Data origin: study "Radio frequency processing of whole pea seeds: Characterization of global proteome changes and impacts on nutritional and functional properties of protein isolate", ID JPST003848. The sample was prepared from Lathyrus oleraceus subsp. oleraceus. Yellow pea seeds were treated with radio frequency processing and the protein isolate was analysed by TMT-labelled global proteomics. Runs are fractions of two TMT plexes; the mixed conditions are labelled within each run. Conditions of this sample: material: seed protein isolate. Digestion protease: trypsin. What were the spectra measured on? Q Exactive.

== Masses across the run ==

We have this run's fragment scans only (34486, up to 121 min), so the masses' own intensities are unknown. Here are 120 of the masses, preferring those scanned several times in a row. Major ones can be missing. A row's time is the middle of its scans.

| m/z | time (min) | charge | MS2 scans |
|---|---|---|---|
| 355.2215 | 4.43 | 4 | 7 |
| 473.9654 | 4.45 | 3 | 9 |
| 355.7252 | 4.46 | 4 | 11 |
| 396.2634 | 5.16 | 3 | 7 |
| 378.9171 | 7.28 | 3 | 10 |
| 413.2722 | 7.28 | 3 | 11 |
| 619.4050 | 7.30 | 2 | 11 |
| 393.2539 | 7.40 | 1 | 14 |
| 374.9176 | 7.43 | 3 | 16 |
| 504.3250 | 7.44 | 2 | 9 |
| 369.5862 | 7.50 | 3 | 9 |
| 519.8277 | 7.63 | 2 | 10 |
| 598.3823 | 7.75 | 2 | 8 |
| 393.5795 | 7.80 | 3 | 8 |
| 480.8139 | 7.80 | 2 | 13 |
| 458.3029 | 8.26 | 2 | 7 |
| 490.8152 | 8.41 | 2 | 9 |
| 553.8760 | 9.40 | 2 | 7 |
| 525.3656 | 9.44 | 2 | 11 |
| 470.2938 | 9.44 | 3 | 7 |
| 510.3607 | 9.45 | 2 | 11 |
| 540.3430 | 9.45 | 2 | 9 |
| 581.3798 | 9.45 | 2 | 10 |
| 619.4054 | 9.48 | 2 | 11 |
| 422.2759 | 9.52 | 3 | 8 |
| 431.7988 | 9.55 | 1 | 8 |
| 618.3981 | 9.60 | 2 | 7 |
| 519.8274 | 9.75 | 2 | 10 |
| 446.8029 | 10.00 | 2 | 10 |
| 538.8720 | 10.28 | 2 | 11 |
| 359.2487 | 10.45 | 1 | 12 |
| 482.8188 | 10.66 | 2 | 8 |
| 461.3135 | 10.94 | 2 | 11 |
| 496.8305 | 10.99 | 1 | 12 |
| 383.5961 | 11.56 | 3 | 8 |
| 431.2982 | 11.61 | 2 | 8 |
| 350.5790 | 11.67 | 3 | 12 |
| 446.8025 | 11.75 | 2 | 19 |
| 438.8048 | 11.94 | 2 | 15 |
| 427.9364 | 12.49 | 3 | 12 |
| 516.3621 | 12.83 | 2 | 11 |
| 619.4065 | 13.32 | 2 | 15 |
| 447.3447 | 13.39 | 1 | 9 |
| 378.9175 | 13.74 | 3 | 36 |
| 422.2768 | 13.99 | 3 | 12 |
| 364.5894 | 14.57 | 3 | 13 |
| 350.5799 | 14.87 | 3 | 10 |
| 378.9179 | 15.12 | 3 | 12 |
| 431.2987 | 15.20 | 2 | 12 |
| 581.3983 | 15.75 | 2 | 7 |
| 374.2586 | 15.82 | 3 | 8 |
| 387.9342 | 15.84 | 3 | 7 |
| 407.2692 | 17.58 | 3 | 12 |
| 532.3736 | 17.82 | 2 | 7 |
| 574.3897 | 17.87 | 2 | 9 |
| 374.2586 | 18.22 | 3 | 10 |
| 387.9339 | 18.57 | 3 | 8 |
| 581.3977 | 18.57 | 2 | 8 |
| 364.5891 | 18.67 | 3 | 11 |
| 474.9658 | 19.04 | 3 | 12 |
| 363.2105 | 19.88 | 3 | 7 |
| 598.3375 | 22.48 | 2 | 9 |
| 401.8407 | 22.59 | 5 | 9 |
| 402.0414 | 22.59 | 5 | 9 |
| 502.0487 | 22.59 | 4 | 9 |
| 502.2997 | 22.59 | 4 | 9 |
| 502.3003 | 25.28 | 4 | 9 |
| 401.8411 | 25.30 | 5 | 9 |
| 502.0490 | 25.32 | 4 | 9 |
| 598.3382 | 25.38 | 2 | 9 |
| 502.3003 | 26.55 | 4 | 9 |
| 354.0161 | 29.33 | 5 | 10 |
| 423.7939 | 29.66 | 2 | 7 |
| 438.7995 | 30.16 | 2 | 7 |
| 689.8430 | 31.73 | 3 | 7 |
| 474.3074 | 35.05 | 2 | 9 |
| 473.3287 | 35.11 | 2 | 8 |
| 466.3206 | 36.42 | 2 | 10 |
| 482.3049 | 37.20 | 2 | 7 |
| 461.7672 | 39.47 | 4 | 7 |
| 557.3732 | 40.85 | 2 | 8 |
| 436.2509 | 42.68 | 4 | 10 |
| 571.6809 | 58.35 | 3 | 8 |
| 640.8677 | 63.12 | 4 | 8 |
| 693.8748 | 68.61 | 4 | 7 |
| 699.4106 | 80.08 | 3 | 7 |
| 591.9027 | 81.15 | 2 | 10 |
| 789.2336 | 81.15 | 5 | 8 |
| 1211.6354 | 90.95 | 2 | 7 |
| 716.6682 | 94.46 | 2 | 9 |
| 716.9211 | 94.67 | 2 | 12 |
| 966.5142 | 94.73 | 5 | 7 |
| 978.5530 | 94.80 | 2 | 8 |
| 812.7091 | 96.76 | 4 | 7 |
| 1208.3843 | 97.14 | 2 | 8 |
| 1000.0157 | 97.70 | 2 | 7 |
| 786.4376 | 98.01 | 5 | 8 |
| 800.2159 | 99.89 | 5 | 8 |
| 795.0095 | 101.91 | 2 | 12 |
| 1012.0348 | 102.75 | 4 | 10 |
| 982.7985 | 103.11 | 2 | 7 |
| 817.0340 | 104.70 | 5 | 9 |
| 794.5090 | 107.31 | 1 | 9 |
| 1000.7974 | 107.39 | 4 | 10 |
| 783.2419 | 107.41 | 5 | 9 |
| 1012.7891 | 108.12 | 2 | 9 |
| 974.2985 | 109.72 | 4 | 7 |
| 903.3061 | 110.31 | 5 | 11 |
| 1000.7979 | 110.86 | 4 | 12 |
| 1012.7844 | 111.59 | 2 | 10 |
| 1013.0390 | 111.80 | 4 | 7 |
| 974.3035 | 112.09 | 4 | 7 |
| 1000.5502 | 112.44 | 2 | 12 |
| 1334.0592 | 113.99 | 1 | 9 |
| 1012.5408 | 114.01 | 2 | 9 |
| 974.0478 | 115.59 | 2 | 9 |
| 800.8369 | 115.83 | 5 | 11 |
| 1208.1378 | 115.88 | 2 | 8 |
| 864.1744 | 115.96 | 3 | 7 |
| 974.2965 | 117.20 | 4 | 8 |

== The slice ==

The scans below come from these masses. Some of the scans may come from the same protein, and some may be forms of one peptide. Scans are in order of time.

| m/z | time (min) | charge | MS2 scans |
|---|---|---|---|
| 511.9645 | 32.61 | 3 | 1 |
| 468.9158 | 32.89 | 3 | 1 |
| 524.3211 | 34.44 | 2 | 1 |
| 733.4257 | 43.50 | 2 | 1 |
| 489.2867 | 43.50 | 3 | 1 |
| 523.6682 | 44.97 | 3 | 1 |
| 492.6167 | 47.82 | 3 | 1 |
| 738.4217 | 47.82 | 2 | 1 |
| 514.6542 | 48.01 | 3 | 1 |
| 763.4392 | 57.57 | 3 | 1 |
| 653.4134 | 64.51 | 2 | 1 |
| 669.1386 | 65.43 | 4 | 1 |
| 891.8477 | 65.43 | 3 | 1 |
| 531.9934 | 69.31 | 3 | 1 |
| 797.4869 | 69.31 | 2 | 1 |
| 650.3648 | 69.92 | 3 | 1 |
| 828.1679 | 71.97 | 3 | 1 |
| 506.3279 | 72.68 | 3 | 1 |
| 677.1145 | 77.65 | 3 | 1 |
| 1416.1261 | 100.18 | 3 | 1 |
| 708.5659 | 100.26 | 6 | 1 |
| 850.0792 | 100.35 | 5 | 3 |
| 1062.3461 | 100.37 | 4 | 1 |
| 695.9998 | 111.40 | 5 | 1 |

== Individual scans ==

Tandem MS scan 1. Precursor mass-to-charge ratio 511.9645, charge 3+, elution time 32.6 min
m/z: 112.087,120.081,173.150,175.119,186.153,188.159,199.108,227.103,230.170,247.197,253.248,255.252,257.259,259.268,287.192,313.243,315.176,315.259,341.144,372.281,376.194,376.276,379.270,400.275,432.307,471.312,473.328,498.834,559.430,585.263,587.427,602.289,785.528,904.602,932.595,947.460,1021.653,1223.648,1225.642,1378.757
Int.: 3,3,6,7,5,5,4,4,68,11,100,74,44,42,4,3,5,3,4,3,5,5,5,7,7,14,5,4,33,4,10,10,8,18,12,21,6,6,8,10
Peak identities: 175.119 -> y1, 376.194 -> y3, 602.289 -> y5, 947.460 -> y8, 587.427 -> b1, 785.528 -> b3, 932.595 -> b4, 585.263 -> y5-NH3, 559.430 -> a1, 904.602 -> a4, 112.087 -> imm(R-NH3), 120.081 -> imm(F), 230.170 -> cleaved tag
Sequences that fit:
  [TMT6plex]-K[TMT6plex]PTFPENSR 0.99
Source protein: Eukaryotic translation initiation factor 3 subunit C (KIW84_015904, A0A9D5BS69)

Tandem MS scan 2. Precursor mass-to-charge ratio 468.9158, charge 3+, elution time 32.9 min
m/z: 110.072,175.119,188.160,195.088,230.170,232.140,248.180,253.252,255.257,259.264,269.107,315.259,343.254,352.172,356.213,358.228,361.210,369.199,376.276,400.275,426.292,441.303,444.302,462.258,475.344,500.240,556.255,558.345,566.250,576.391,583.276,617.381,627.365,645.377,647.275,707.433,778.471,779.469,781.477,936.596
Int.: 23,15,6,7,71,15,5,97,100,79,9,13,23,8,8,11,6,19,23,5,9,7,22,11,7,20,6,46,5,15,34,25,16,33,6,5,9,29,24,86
Peak identities: 175.119 -> y1, 232.140 -> y2, 369.199 -> y3, 500.240 -> y4, 647.275 -> y5, 343.254 -> b1, 444.302 -> b2, 558.345 -> b3, 645.377 -> b4, 352.172 -> y3-NH3, 583.276 -> y5-CH4SO, 426.292 -> b2-H2O, 627.365 -> b4-H2O, 315.259 -> a1, 617.381 -> a4, 110.072 -> imm(H), 230.170 -> cleaved tag
Sequences that fit:
  [TMT6plex]-ITNSLM[Oxidation]MHGR 0.50
  [TMT6plex]-LTNSLM[Oxidation]MHGR 0.50
Source protein: Ribosomal protein S5 (KIW84_031092, A0A9D4XU33)

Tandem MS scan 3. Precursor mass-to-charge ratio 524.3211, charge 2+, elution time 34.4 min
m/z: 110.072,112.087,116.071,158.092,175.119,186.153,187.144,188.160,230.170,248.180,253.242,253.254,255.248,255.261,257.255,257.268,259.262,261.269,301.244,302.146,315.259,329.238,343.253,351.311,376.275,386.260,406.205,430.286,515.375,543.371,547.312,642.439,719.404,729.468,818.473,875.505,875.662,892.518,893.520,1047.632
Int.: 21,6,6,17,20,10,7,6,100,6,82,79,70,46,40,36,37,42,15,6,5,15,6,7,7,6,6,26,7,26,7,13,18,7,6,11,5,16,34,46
Peak identities: 175.119 -> y1, 406.205 -> y4, 719.404 -> y7, 329.238 -> b1, 430.286 -> b2, 543.371 -> b3, 642.439 -> b4, 729.468 -> b5, 158.092 -> y1-NH3, 302.146 -> y3-NH3, 301.244 -> a1, 515.375 -> a3, 1047.632 -> p, 112.087 -> imm(R-NH3), 230.170 -> cleaved tag
Sequences that fit:
  [TMT6plex]-VTIVSSGR 0.99
Source protein: Ketose-bisphosphate aldolase class-II family protein (KIW84_010804, A0A9D4YKT7)

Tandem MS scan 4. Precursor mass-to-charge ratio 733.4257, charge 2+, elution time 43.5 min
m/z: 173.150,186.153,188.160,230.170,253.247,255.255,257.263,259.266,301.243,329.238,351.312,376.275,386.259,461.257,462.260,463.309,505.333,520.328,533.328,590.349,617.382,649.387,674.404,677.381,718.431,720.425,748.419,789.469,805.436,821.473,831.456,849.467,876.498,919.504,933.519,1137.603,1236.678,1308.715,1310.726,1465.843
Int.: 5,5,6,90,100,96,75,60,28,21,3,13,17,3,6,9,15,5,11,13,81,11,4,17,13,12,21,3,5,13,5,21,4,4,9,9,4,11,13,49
Peak identities: 376.275 -> y1, 463.309 -> y2, 520.328 -> y3, 617.382 -> y4, 718.431 -> y5, 789.469 -> y6, 876.498 -> y7, 933.519 -> y8, 1137.603 -> y10, 329.238 -> b1, 386.259 -> b2, 533.328 -> b3, 590.349 -> b4, 677.381 -> b5, 748.419 -> b6, 849.467 -> b7, 831.456 -> b7-H2O, 301.243 -> a1, 505.333 -> a3, 649.387 -> a5, 720.425 -> a6, 821.473 -> a7, 1465.843 -> p, 230.170 -> cleaved tag
Sequences that fit:
  [TMT6plex]-VGFGSATPGSK[TMT6plex] 0.99
Source protein: Fasciclin-like arabinogalactan protein 10 (KIW84_033783, A0A9D4XWT6)

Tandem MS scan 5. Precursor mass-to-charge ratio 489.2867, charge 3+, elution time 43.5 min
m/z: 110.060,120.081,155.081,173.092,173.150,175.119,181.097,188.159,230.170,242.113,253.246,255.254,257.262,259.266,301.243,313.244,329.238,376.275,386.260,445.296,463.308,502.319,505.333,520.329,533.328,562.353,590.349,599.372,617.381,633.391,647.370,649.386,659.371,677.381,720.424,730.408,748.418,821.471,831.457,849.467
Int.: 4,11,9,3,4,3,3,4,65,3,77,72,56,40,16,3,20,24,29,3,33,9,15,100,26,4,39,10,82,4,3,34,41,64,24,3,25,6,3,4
Same neutral mass as scan 4, at another charge and at about the same time. Shared peaks include scan 4's b4, b5, b6, b7, y1, y2, y3 and y4.
Peak identities: 376.275 -> y1, 463.308 -> y2, 520.329 -> y3, 617.381 -> y4, 329.238 -> b1, 386.260 -> b2, 533.328 -> b3, 590.349 -> b4, 677.381 -> b5, 748.418 -> b6, 849.467 -> b7, 445.296 -> y2-H2O, 502.319 -> y3-H2O, 599.372 -> y4-H2O, 659.371 -> b5-H2O, 730.408 -> b6-H2O, 831.457 -> b7-H2O, 301.243 -> a1, 505.333 -> a3, 562.353 -> a4, 649.386 -> a5, 720.424 -> a6, 821.471 -> a7, 155.081 -> int. PG, 173.092 -> int. AT, 242.113 -> int. PGS, 120.081 -> imm(F), 230.170 -> cleaved tag
Sequences that fit:
  [TMT6plex]-VGFGSATPGSK[TMT6plex] 0.99
Source protein: Fasciclin-like arabinogalactan protein 10 (KIW84_033783, A0A9D4XWT6)

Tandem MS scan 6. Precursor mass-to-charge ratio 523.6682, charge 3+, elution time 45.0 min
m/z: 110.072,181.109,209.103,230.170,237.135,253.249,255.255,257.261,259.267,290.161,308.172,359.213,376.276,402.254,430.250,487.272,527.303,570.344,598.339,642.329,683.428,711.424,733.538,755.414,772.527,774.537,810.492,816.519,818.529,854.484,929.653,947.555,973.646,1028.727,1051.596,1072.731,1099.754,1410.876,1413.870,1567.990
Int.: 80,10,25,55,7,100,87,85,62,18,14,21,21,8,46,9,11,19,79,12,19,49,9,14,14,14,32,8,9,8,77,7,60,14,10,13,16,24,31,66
Peak identities: 376.276 -> y1, 487.272 -> b2, 230.170 -> cleaved tag
Sequences that fit:
  [TMT6plex]-QELRPLLNK[TMT6plex] 0.90
Source protein: Alpha-glucan water dikinase 1 (KIW84_043385, A0A9D4XFA3)

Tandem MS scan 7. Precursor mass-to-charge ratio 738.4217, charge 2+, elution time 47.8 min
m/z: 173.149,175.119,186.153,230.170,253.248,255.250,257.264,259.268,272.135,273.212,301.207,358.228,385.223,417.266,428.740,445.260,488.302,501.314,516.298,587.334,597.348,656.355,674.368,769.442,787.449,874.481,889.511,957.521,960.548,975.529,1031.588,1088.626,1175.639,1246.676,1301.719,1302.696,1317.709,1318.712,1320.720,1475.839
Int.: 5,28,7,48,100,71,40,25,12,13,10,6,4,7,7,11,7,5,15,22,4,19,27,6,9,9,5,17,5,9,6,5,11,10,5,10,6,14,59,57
Peak identities: 175.119 -> y1, 501.314 -> y4, 889.511 -> y8, 960.548 -> y9, 1031.588 -> y10, 1175.639 -> y12, 301.207 -> b1, 358.228 -> b2, 445.260 -> b3, 516.298 -> b4, 587.334 -> b5, 674.368 -> b6, 787.449 -> b7, 874.481 -> b8, 975.529 -> b9, 1301.719 -> b12, 272.135 -> y2-NH3, 656.355 -> b6-H2O, 769.442 -> b7-H2O, 957.521 -> b9-H2O, 273.212 -> a1, 417.266 -> a3, 488.302 -> a4, 1475.839 -> p, 230.170 -> cleaved tag
Sequences that fit:
  [TMT6plex]-AGSAASLSTLVNR 0.99
Source protein: Alpha-glucan water dikinase 1 (KIW84_043385, A0A9D4XFA3)

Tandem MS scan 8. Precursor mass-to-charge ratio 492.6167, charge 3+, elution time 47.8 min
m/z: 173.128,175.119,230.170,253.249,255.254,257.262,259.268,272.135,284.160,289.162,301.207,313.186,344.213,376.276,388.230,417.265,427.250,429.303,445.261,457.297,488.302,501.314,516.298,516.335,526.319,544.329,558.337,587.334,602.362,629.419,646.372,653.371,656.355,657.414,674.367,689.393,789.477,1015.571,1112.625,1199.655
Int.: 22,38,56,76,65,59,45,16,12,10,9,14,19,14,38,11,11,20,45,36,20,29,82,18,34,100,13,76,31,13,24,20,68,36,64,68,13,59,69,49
Same neutral mass as scan 7, in a different charge state and at about the same time. Recurring here: scan 7's b1, b3, b4, b5, b6, y1 and y4.
Peak identities: 175.119 -> y1, 289.162 -> y2, 388.230 -> y3, 501.314 -> y4, 602.362 -> y5, 689.393 -> y6, 301.207 -> b1, 445.261 -> b3, 516.298 -> b4, 587.334 -> b5, 674.367 -> b6, 272.135 -> y2-NH3, 427.250 -> b3-H2O, 656.355 -> b6-H2O, 417.265 -> a3, 488.302 -> a4, 646.372 -> a6, 230.170 -> cleaved tag
Sequences that fit:
  [TMT6plex]-AGSAASLSTLVNR 0.99
Source protein: Alpha-glucan water dikinase 1 (KIW84_043385, A0A9D4XFA3)

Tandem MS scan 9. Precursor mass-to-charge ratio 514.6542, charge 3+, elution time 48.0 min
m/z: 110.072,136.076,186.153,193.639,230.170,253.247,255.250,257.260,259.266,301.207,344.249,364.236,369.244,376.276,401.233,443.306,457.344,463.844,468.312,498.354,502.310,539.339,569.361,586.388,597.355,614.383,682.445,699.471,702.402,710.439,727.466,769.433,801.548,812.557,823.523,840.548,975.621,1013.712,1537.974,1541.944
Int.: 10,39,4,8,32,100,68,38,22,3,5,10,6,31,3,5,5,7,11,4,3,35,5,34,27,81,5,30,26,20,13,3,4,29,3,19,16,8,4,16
Peak identities: 376.276 -> y1, 539.339 -> y2, 702.402 -> y3, 193.639 -> b1++, 614.383 -> b3, 727.466 -> b4, 364.236 -> b4++, 840.548 -> b5, 502.310 -> b6++, 468.312 -> b2-NH3, 597.355 -> b3-NH3, 710.439 -> b4-NH3, 823.523 -> b5-NH3, 457.344 -> a2, 586.388 -> a3, 699.471 -> a4, 812.557 -> a5, 1541.944 -> p, 136.076 -> imm(Y), 230.170 -> cleaved tag
Sequences that fit:
  [TMT6plex]-RVELIYYK[TMT6plex] 0.99
Source protein: Eukaryotic translation initiation factor 3 subunit C (KIW84_015904, A0A9D5BS69)

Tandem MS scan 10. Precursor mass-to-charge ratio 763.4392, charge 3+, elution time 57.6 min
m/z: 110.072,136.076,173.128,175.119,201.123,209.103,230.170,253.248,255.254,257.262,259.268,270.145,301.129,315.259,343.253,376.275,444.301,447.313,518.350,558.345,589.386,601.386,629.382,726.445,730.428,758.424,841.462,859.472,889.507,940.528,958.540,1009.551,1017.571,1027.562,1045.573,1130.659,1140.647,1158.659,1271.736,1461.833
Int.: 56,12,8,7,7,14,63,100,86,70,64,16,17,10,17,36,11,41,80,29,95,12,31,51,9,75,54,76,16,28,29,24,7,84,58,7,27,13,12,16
Peak identities: 376.275 -> y1, 447.313 -> y2, 518.350 -> y3, 589.386 -> y4, 726.445 -> y5, 889.507 -> y6, 1017.571 -> y7, 1130.659 -> y8, 343.253 -> b1, 444.301 -> b2, 558.345 -> b3, 629.382 -> b4, 758.424 -> b5, 859.472 -> b6, 958.540 -> b7, 1045.573 -> b8, 1158.659 -> b9, 1271.736 -> b10, 841.462 -> b6-H2O, 940.528 -> b7-H2O, 1027.562 -> b8-H2O, 1140.647 -> b9-H2O, 315.259 -> a1, 601.386 -> a4, 730.428 -> a5, 173.128 -> int. TV-CO, 201.123 -> int. TV, 209.103 -> int. HA, 301.129 -> int. YH, 110.072 -> imm(H), 136.076 -> imm(Y), 230.170 -> cleaved tag
Sequences that fit:
  [TMT6plex]-LTNAETVSLLQYHAAAK[TMT6plex] 0.99
Source protein: Fasciclin-like arabinogalactan protein 10 (KIW84_033783, A0A9D4XWT6)

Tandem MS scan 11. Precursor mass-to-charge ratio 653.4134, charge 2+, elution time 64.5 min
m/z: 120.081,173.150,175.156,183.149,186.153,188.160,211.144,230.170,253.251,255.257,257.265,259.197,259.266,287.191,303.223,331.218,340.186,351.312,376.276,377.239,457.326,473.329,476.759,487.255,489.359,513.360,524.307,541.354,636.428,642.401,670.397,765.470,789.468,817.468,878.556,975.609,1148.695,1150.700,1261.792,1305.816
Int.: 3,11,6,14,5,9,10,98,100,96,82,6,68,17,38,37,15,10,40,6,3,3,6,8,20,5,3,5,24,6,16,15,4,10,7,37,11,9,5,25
Peak identities: 376.276 -> y1, 489.359 -> y2, 636.428 -> y3, 765.470 -> y4, 878.556 -> y5, 975.609 -> y6, 331.218 -> b1, 541.354 -> b3, 670.397 -> b4, 817.468 -> b5, 303.223 -> a1, 513.360 -> a3, 642.401 -> a4, 789.468 -> a5, 1305.816 -> p, 340.186 -> int. PLE, 487.255 -> int. PLEF, 120.081 -> imm(F), 230.170 -> cleaved tag
Sequences that fit:
  [TMT6plex]-TPLEFLK[TMT6plex] 0.99
Source protein: ATP synthase subunit delta', mitochondrial (Q41000)

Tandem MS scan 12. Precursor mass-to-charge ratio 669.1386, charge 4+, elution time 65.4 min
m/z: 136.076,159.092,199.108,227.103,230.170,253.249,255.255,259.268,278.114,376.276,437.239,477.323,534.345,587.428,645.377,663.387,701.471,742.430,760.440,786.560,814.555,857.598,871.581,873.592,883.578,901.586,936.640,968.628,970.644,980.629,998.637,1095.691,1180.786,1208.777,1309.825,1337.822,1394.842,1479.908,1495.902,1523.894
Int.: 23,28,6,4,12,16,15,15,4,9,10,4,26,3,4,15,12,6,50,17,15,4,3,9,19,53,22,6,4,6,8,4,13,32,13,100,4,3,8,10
Peak identities: 376.276 -> y1, 477.323 -> y2, 534.345 -> y3, 663.387 -> y4, 760.440 -> y5, 587.428 -> b1, 701.471 -> b2, 814.555 -> b3, 901.586 -> b4, 998.637 -> b5, 1095.691 -> b6, 1208.777 -> b7, 1337.822 -> b8, 1523.894 -> b9, 645.377 -> y4-H2O, 742.430 -> y5-H2O, 883.578 -> b4-H2O, 980.629 -> b5-H2O, 786.560 -> a3, 873.592 -> a4, 970.644 -> a5, 1180.786 -> a7, 1309.825 -> a8, 1495.902 -> a9, 199.108 -> int. PE-CO, 227.103 -> int. PE, 278.114 -> int. YN, 437.239 -> int. PPLE, 136.076 -> imm(Y), 159.092 -> imm(W), 230.170 -> cleaved tag
Sequences that fit:
  [TMT6plex]-K[TMT6plex]NISPPLEWYNLPEGTK[TMT6plex] 0.99
Source protein: Uncharacterized protein (KIW84_076665, A0A9D5A3S9)

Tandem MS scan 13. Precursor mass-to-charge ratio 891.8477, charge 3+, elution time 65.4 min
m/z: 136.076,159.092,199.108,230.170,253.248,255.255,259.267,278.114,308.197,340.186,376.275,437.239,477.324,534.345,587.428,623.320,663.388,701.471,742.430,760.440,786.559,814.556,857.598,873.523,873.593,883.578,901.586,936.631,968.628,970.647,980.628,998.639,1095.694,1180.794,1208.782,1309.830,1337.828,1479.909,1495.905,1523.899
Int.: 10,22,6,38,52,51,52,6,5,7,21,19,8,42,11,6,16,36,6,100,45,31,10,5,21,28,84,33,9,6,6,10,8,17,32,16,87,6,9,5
Same neutral mass as scan 12, at another charge and at about the same time. Recurring here: that scan's b7, b8, b9, y1, y2, y3, y4 and y5.
Peak identities: 376.275 -> y1, 477.324 -> y2, 534.345 -> y3, 663.388 -> y4, 760.440 -> y5, 873.523 -> y6, 587.428 -> b1, 701.471 -> b2, 814.556 -> b3, 901.586 -> b4, 998.639 -> b5, 1095.694 -> b6, 1208.782 -> b7, 1337.828 -> b8, 1523.899 -> b9, 742.430 -> y5-H2O, 883.578 -> b4-H2O, 980.628 -> b5-H2O, 786.559 -> a3, 873.593 -> a4, 970.647 -> a5, 1309.830 -> a8, 1495.905 -> a9, 278.114 -> int. YN, 308.197 -> int. PPL, 340.186 -> int. PLE, 437.239 -> int. PPLE, 623.320 -> int. PPLEW, 136.076 -> imm(Y), 159.092 -> imm(W), 230.170 -> cleaved tag
Sequences that fit:
  [TMT6plex]-K[TMT6plex]NISPPLEWYNLPEGTK[TMT6plex] 0.99
Source protein: Uncharacterized protein (KIW84_076665, A0A9D5A3S9)

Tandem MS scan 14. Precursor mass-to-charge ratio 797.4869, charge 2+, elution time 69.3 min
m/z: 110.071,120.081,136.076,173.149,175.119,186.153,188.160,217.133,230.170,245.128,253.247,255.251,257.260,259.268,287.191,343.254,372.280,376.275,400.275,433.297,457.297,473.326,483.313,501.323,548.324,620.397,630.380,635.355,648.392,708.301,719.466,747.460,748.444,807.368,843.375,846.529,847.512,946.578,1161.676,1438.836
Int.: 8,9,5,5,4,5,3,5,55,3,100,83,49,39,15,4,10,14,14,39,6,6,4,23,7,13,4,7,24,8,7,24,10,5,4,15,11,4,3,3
Peak identities: 376.275 -> y1, 433.297 -> y2, 548.324 -> y3, 635.355 -> y4, 748.444 -> y5, 847.512 -> y6, 946.578 -> y7, 287.191 -> b1, 400.275 -> b2, 501.323 -> b3, 648.392 -> b4, 747.460 -> b5, 846.529 -> b6, 1161.676 -> b9, 483.313 -> b3-H2O, 630.380 -> b4-H2O, 372.280 -> a2, 473.326 -> a3, 620.397 -> a4, 719.466 -> a5, 120.081 -> imm(F), 230.170 -> cleaved tag
Sequences that fit:
  [TMT6plex]-GLTFVVLSDGK[TMT6plex] 0.99
Source protein: Alpha-glucan water dikinase 1 (KIW84_043385, A0A9D4XFA3)

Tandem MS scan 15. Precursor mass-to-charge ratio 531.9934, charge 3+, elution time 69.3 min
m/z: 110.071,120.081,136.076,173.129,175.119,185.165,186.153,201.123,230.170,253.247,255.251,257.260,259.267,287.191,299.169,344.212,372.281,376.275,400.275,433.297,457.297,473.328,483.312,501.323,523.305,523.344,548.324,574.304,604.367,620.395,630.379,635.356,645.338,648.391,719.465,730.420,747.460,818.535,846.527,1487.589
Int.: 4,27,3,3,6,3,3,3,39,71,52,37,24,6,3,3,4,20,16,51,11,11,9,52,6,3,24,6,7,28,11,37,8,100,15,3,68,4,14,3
The same neutral mass as scan 14, at another charge and at about the same time. Recurring here: scan 14's b3, b4, b5, b6, y1, y2, y3 and y4.
Peak identities: 376.275 -> y1, 433.297 -> y2, 548.324 -> y3, 635.356 -> y4, 287.191 -> b1, 400.275 -> b2, 501.323 -> b3, 648.391 -> b4, 747.460 -> b5, 846.527 -> b6, 483.312 -> b3-H2O, 630.379 -> b4-H2O, 372.281 -> a2, 473.328 -> a3, 620.395 -> a4, 719.465 -> a5, 818.535 -> a6, 173.129 -> int. LS-CO, 201.123 -> int. LS, 120.081 -> imm(F), 230.170 -> cleaved tag
Sequences that fit:
  [TMT6plex]-GLTFVVLSDGK[TMT6plex] 0.99
Source protein: Alpha-glucan water dikinase 1 (KIW84_043385, A0A9D4XFA3)

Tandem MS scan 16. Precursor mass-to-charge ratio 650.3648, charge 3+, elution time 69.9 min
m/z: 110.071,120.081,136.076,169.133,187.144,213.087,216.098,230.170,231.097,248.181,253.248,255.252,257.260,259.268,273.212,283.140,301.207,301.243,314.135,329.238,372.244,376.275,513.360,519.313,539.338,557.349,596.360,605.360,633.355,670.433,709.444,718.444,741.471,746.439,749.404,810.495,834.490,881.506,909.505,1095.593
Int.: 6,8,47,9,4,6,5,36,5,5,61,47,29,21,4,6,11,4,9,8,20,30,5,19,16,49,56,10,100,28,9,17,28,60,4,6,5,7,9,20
Peak identities: 376.275 -> y1, 539.338 -> y2, 596.360 -> y3, 709.444 -> y4, 810.495 -> y5, 301.207 -> b1, 372.244 -> b2, 519.313 -> b3, 633.355 -> b4, 746.439 -> b5, 909.505 -> b6, 273.212 -> a1, 605.360 -> a4, 718.444 -> a5, 881.506 -> a6, 213.087 -> int. TE-H2O, 231.097 -> int. TE, 120.081 -> imm(F), 136.076 -> imm(Y), 230.170 -> cleaved tag
Sequences that fit:
  [TMT6plex]-AAFNLYTETLGYK[TMT6plex] 0.99
Source protein: N-alpha-acetyltransferase 10 (KIW84_055886, A0A9D4WXV9)

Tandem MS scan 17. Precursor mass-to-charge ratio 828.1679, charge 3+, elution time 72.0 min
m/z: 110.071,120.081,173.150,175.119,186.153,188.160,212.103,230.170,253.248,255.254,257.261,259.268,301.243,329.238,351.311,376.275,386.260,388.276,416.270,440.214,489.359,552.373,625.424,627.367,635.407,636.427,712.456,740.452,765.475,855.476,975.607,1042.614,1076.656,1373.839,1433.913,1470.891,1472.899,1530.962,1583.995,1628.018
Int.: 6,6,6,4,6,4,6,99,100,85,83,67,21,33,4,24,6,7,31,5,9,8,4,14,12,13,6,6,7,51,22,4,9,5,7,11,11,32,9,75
Compared with scan 11, the neutral mass is about 1176.67 Da heavier. The peaks in common include that scan's y1, y2, y3, y4 and y6.
Peak identities: 376.275 -> y1, 489.359 -> y2, 636.427 -> y3, 765.475 -> y4, 975.607 -> y6, 1076.656 -> y7, 1433.913 -> y8, 1530.962 -> y9, 1628.018 -> y10, 329.238 -> b1, 416.270 -> b2, 627.367 -> b4, 740.452 -> b5, 855.476 -> b6, 301.243 -> a1, 388.276 -> a2, 712.456 -> a5, 212.103 -> int. PN, 440.214 -> int. PNID, 552.373 -> int. PPK[TMT6plex], 120.081 -> imm(F), 230.170 -> cleaved tag
Sequences that fit:
  [TMT6plex]-VSPNIDPPK[TMT6plex]TPLEFLK[TMT6plex] 0.99
Source protein: ATP synthase subunit delta', mitochondrial (Q41000)

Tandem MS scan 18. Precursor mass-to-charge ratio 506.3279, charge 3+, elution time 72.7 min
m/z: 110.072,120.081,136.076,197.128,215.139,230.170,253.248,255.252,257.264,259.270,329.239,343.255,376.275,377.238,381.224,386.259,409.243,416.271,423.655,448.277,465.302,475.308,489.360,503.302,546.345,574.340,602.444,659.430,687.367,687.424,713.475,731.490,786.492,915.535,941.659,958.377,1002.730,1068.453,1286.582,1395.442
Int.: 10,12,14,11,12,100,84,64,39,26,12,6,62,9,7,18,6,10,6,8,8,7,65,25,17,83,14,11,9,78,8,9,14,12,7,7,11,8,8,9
Peak identities: 376.275 -> y1, 489.360 -> y2, 602.444 -> y3, 731.490 -> y4, 329.239 -> b1, 416.271 -> b2, 503.302 -> b3, 574.340 -> b4, 687.424 -> b5, 786.492 -> b6, 915.535 -> b7, 713.475 -> y4-H2O, 475.308 -> a3, 546.345 -> a4, 659.430 -> a5, 230.170 -> cleaved tag
Sequences that fit:
  [TMT6plex]-VSSALVEILK[TMT6plex] 0.99
Source protein: Ketose-bisphosphate aldolase class-II family protein (KIW84_010804, A0A9D4YKT7)

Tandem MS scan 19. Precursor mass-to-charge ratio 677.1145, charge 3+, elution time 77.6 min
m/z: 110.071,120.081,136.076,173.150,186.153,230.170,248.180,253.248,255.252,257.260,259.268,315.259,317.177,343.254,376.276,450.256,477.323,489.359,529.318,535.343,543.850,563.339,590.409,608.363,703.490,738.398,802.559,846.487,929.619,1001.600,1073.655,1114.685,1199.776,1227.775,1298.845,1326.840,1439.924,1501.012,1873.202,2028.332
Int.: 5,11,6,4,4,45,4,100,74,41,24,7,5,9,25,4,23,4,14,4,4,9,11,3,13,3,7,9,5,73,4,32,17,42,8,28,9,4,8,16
Peak identities: 376.276 -> y1, 477.323 -> y2, 590.409 -> y3, 703.490 -> y4, 802.559 -> y5, 1501.012 -> y9, 343.254 -> b1, 529.318 -> b3, 1001.600 -> b5, 1114.685 -> b6, 1227.775 -> b7, 1326.840 -> b8, 1439.924 -> b9, 315.259 -> a1, 1199.776 -> a7, 1298.845 -> a8, 230.170 -> cleaved tag
Sequences that fit:
  [TMT6plex]-LADK[TMT6plex]DLLVLITK[TMT6plex] 0.99
Source protein: Alpha-glucan water dikinase 1 (KIW84_043385, A0A9D4XFA3)

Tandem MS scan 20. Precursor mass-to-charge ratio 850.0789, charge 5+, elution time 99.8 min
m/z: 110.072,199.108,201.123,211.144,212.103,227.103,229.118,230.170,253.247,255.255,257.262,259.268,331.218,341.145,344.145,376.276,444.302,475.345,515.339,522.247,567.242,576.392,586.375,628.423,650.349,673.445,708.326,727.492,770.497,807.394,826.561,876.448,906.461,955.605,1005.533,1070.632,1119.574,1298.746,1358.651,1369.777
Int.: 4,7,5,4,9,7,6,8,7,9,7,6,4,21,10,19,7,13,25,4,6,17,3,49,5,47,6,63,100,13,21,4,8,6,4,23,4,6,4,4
Peak identities: 376.276 -> y1, 475.345 -> y2, 576.392 -> y3, 673.445 -> y4, 770.497 -> y5, 331.218 -> b1, 444.302 -> b2, 515.339 -> b3, 628.423 -> b4, 727.492 -> b5, 826.561 -> b6, 955.605 -> b7, 1070.632 -> b8, 1298.746 -> b10, 1369.777 -> b11, 199.108 -> int. PT, 201.123 -> int. TV, 211.144 -> int. PL, 212.103 -> int. PN, 227.103 -> int. PE, 229.118 -> int. VE, 341.145 -> int. EPN, 344.145 -> int. VED, 522.247 -> int. PWTH, 567.242 -> int. PEPNE, 650.349 -> int. PNEPLV, 708.326 -> int. PWTHW, 807.394 -> int. PWTHWV, 110.072 -> imm(H), 230.170 -> cleaved tag
Sequences that fit:
  [TMT6plex]-TLAIVVEDIDAPEPNEPLVPWTHWVVVNIPPTVK[TMT6plex] 0.90
Source protein: Uncharacterized protein (KIW84_076665, A0A9D5A3S9)

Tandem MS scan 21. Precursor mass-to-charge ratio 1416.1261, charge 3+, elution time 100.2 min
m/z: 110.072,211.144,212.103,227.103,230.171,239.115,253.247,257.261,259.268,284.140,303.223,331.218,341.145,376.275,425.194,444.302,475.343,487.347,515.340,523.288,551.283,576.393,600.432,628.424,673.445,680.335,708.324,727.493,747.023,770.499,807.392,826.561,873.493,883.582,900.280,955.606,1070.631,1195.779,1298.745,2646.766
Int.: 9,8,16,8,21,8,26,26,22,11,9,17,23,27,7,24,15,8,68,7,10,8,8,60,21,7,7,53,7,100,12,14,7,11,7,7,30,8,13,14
Same neutral mass as scan 20, in a different charge state and at about the same time. Shared peaks include that scan's b7, b8, b10, y1, y2, y3, y4 and y5.
Peak identities: 376.275 -> y1, 475.343 -> y2, 576.393 -> y3, 673.445 -> y4, 770.499 -> y5, 883.582 -> y6, 331.218 -> b1, 444.302 -> b2, 515.340 -> b3, 628.424 -> b4, 727.493 -> b5, 826.561 -> b6, 955.606 -> b7, 1070.631 -> b8, 1298.745 -> b10, 303.223 -> a1, 487.347 -> a3, 600.432 -> a4, 211.144 -> int. PL, 212.103 -> int. PN, 227.103 -> int. PE, 239.115 -> int. TH, 284.140 -> int. PW, 341.145 -> int. EPN, 425.194 -> int. WTH, 551.283 -> int. PNEPL, 708.324 -> int. PWTHW, 807.392 -> int. PWTHWV, 110.072 -> imm(H), 230.171 -> cleaved tag
Sequences that fit:
  [TMT6plex]-TLAIVVEDIDAPEPNEPLVPWTHWVVVNIPPTVK[TMT6plex] 0.90
Source protein: Uncharacterized protein (KIW84_076665, A0A9D5A3S9)

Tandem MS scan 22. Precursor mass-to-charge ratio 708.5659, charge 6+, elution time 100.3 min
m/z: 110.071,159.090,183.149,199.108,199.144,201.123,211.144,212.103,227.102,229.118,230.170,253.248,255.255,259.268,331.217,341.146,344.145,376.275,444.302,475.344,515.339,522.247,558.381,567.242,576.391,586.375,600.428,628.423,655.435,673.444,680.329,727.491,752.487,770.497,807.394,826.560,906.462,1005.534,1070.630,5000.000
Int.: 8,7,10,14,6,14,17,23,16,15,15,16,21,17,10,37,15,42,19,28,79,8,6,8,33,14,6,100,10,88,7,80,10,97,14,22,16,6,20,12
Same neutral mass as scan 21, in a different charge state and at about the same time. Shared peaks include scan 21's b5, b6, b8, y1, y2, y3, y4 and y5.
Peak identities: 376.275 -> y1, 475.344 -> y2, 576.391 -> y3, 673.444 -> y4, 770.497 -> y5, 331.217 -> b1, 444.302 -> b2, 515.339 -> b3, 628.423 -> b4, 727.491 -> b5, 826.560 -> b6, 1070.630 -> b8, 558.381 -> y3-H2O, 655.435 -> y4-H2O, 752.487 -> y5-H2O, 600.428 -> a4, 183.149 -> int. PL-CO, 199.108 -> int. PT, 199.144 -> int. VV, 201.123 -> int. TV, 211.144 -> int. PL, 212.103 -> int. PN, 227.102 -> int. PE, 229.118 -> int. VE, 341.146 -> int. EPN, 344.145 -> int. VED, 522.247 -> int. PWTH, 567.242 -> int. PEPNE, 807.394 -> int. PWTHWV, 110.071 -> imm(H), 159.090 -> imm(W), 230.170 -> cleaved tag
Sequences that fit:
  [TMT6plex]-TLAIVVEDIDAPEPNEPLVPWTHWVVVNIPPTVK[TMT6plex] 0.90
Source protein: Uncharacterized protein (KIW84_076665, A0A9D5A3S9)

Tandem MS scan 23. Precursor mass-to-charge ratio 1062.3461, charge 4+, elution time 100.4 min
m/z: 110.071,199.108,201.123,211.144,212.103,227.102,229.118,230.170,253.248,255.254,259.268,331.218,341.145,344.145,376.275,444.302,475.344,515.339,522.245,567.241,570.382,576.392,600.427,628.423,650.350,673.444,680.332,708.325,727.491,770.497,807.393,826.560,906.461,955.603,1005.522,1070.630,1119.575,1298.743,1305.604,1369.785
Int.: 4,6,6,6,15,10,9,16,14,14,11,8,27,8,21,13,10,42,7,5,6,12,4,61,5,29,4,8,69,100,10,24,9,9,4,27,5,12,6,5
The same neutral mass as scan 21, in a different charge state and at about the same time. The peaks in common include scan 21's b7, b8, b10, y1, y2, y3, y4 and y5.
Peak identities: 376.275 -> y1, 475.344 -> y2, 576.392 -> y3, 673.444 -> y4, 770.497 -> y5, 331.218 -> b1, 444.302 -> b2, 515.339 -> b3, 628.423 -> b4, 727.491 -> b5, 826.560 -> b6, 955.603 -> b7, 1070.630 -> b8, 1298.743 -> b10, 1369.785 -> b11, 600.427 -> a4, 199.108 -> int. PT, 201.123 -> int. TV, 211.144 -> int. PL, 212.103 -> int. PN, 227.102 -> int. PE, 229.118 -> int. VE, 341.145 -> int. EPN, 344.145 -> int. VED, 522.245 -> int. PWTH, 567.241 -> int. PEPNE, 650.350 -> int. PNEPLV, 708.325 -> int. PWTHW, 807.393 -> int. PWTHWV, 110.071 -> imm(H), 230.170 -> cleaved tag
Sequences that fit:
  [TMT6plex]-TLAIVVEDIDAPEPNEPLVPWTHWVVVNIPPTVK[TMT6plex] 0.90
Source protein: Uncharacterized protein (KIW84_076665, A0A9D5A3S9)

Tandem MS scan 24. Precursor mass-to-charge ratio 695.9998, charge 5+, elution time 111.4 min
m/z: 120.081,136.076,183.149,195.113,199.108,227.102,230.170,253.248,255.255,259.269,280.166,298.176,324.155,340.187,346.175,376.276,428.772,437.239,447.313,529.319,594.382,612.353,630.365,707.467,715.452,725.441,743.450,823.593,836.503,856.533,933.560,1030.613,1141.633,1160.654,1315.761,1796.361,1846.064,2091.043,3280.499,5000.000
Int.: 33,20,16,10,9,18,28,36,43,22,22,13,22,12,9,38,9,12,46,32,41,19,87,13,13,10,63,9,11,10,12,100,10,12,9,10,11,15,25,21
Peak identities: 376.276 -> y1, 447.313 -> y2, 594.382 -> y3, 707.467 -> y4, 836.503 -> y5, 933.560 -> y6, 1030.613 -> y7, 529.319 -> b3, 630.365 -> b4, 743.450 -> b5, 856.533 -> b6, 612.353 -> b4-H2O, 725.441 -> b5-H2O, 1141.633 -> b9-H2O, 715.452 -> a5, 195.113 -> int. PP, 199.108 -> int. TP, 227.102 -> int. PE, 280.166 -> int. PLS-H2O, 298.176 -> int. PLS, 324.155 -> int. PPE, 340.187 -> int. PEL, 437.239 -> int. LPPE, 120.081 -> imm(F), 136.076 -> imm(Y), 230.170 -> cleaved tag
Sequences that fit:
  [TMT6plex]-IADTILDSTPLSIYSVDSVLLPPELFAK[TMT6plex] 0.90
Source protein: Fasciclin-like arabinogalactan protein 10 (KIW84_033783, A0A9D4XWT6)

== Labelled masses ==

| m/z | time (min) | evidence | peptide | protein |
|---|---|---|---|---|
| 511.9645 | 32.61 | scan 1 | [TMT6plex]-K[TMT6plex]PTFPENSR | Eukaryotic translation initiation factor 3 subunit C (A0A9D5BS69) |
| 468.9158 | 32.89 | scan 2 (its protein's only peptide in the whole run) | [TMT6plex]-ITNSLM[Oxidation]MHGR (I or L uncertain) | Ribosomal protein S5 (A0A9D4XU33) (rests on one peptide) |
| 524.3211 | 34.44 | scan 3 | [TMT6plex]-VTIVSSGR | Ketose-bisphosphate aldolase class-II family protein (A0A9D4YKT7) |
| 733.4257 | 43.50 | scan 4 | [TMT6plex]-VGFGSATPGSK[TMT6plex] | Fasciclin-like arabinogalactan protein 10 (A0A9D4XWT6) |
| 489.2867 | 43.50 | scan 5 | [TMT6plex]-VGFGSATPGSK[TMT6plex] | Fasciclin-like arabinogalactan protein 10 (A0A9D4XWT6) |
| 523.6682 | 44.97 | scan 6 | [TMT6plex]-QELRPLLNK[TMT6plex] | Alpha-glucan water dikinase 1 (A0A9D4XFA3) |
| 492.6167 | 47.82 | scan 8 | [TMT6plex]-AGSAASLSTLVNR | Alpha-glucan water dikinase 1 (A0A9D4XFA3) |
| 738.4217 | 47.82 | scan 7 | [TMT6plex]-AGSAASLSTLVNR | Alpha-glucan water dikinase 1 (A0A9D4XFA3) |
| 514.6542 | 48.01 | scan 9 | [TMT6plex]-RVELIYYK[TMT6plex] | Eukaryotic translation initiation factor 3 subunit C (A0A9D5BS69) |
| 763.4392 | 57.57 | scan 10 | [TMT6plex]-LTNAETVSLLQYHAAAK[TMT6plex] | Fasciclin-like arabinogalactan protein 10 (A0A9D4XWT6) |
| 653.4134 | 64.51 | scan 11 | [TMT6plex]-TPLEFLK[TMT6plex] | ATP synthase subunit delta', mitochondrial (Q41000) |
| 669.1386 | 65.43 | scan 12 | [TMT6plex]-K[TMT6plex]NISPPLEWYNLPEGTK[TMT6plex] | Uncharacterized protein (A0A9D5A3S9) |
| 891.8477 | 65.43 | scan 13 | [TMT6plex]-K[TMT6plex]NISPPLEWYNLPEGTK[TMT6plex] | Uncharacterized protein (A0A9D5A3S9) |
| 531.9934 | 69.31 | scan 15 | [TMT6plex]-GLTFVVLSDGK[TMT6plex] | Alpha-glucan water dikinase 1 (A0A9D4XFA3) |
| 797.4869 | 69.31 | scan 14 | [TMT6plex]-GLTFVVLSDGK[TMT6plex] | Alpha-glucan water dikinase 1 (A0A9D4XFA3) |
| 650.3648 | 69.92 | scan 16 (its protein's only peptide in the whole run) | [TMT6plex]-AAFNLYTETLGYK[TMT6plex] | N-alpha-acetyltransferase 10 (A0A9D4WXV9) (rests on one peptide) |
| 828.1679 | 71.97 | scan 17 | [TMT6plex]-VSPNIDPPK[TMT6plex]TPLEFLK[TMT6plex] | ATP synthase subunit delta', mitochondrial (Q41000) |
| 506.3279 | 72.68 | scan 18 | [TMT6plex]-VSSALVEILK[TMT6plex] | Ketose-bisphosphate aldolase class-II family protein (A0A9D4YKT7) |
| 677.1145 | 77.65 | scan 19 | [TMT6plex]-LADK[TMT6plex]DLLVLITK[TMT6plex] | Alpha-glucan water dikinase 1 (A0A9D4XFA3) |
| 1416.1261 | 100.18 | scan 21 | [TMT6plex]-TLAIVVEDIDAPEPNEPLVPWTHWVVVNIPPTVK[TMT6plex] | Uncharacterized protein (A0A9D5A3S9) |
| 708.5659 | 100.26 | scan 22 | [TMT6plex]-TLAIVVEDIDAPEPNEPLVPWTHWVVVNIPPTVK[TMT6plex] | Uncharacterized protein (A0A9D5A3S9) |
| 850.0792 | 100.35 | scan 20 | [TMT6plex]-TLAIVVEDIDAPEPNEPLVPWTHWVVVNIPPTVK[TMT6plex] | Uncharacterized protein (A0A9D5A3S9) |
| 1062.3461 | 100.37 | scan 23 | [TMT6plex]-TLAIVVEDIDAPEPNEPLVPWTHWVVVNIPPTVK[TMT6plex] | Uncharacterized protein (A0A9D5A3S9) |
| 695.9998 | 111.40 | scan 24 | [TMT6plex]-IADTILDSTPLSIYSVDSVLLPPELFAK[TMT6plex] | Fasciclin-like arabinogalactan protein 10 (A0A9D4XWT6) |

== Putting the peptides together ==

- Scans 1 and 9: 2 peptides of Eukaryotic translation initiation factor 3 subunit C (KIW84_015904, A0A9D5BS69). These scans cover residues 432-439 and 486-494 of its 929 residues.
- Scans 3 and 18: 2 peptides of Ketose-bisphosphate aldolase class-II family protein (KIW84_010804, A0A9D4YKT7). These scans cover residues 138-145 and 1008-1017 of its 1377 residues.
- Scans 4, 5, 10 and 24: 3 peptides of Fasciclin-like arabinogalactan protein 10 (KIW84_033783, A0A9D4XWT6). These scans cover residues 135-145, 241-257 and 304-331 of its 424 residues.
- Scans 6, 7, 8, 14, 15 and 19: 4 peptides of Alpha-glucan water dikinase 1 (KIW84_043385, A0A9D4XFA3). These scans cover residues 442-453, 533-543, 854-862 and 996-1008 of its 1480 residues.
- Scans 11 and 17: 2 peptides of ATP synthase subunit delta', mitochondrial (Q41000). These scans cover residues 39-54 of its 197 residues.
- Scans 12, 13, 20, 21, 22 and 23: 2 peptides of Uncharacterized protein (KIW84_076665, A0A9D5A3S9). These scans cover residues 35-85 of its 169 residues.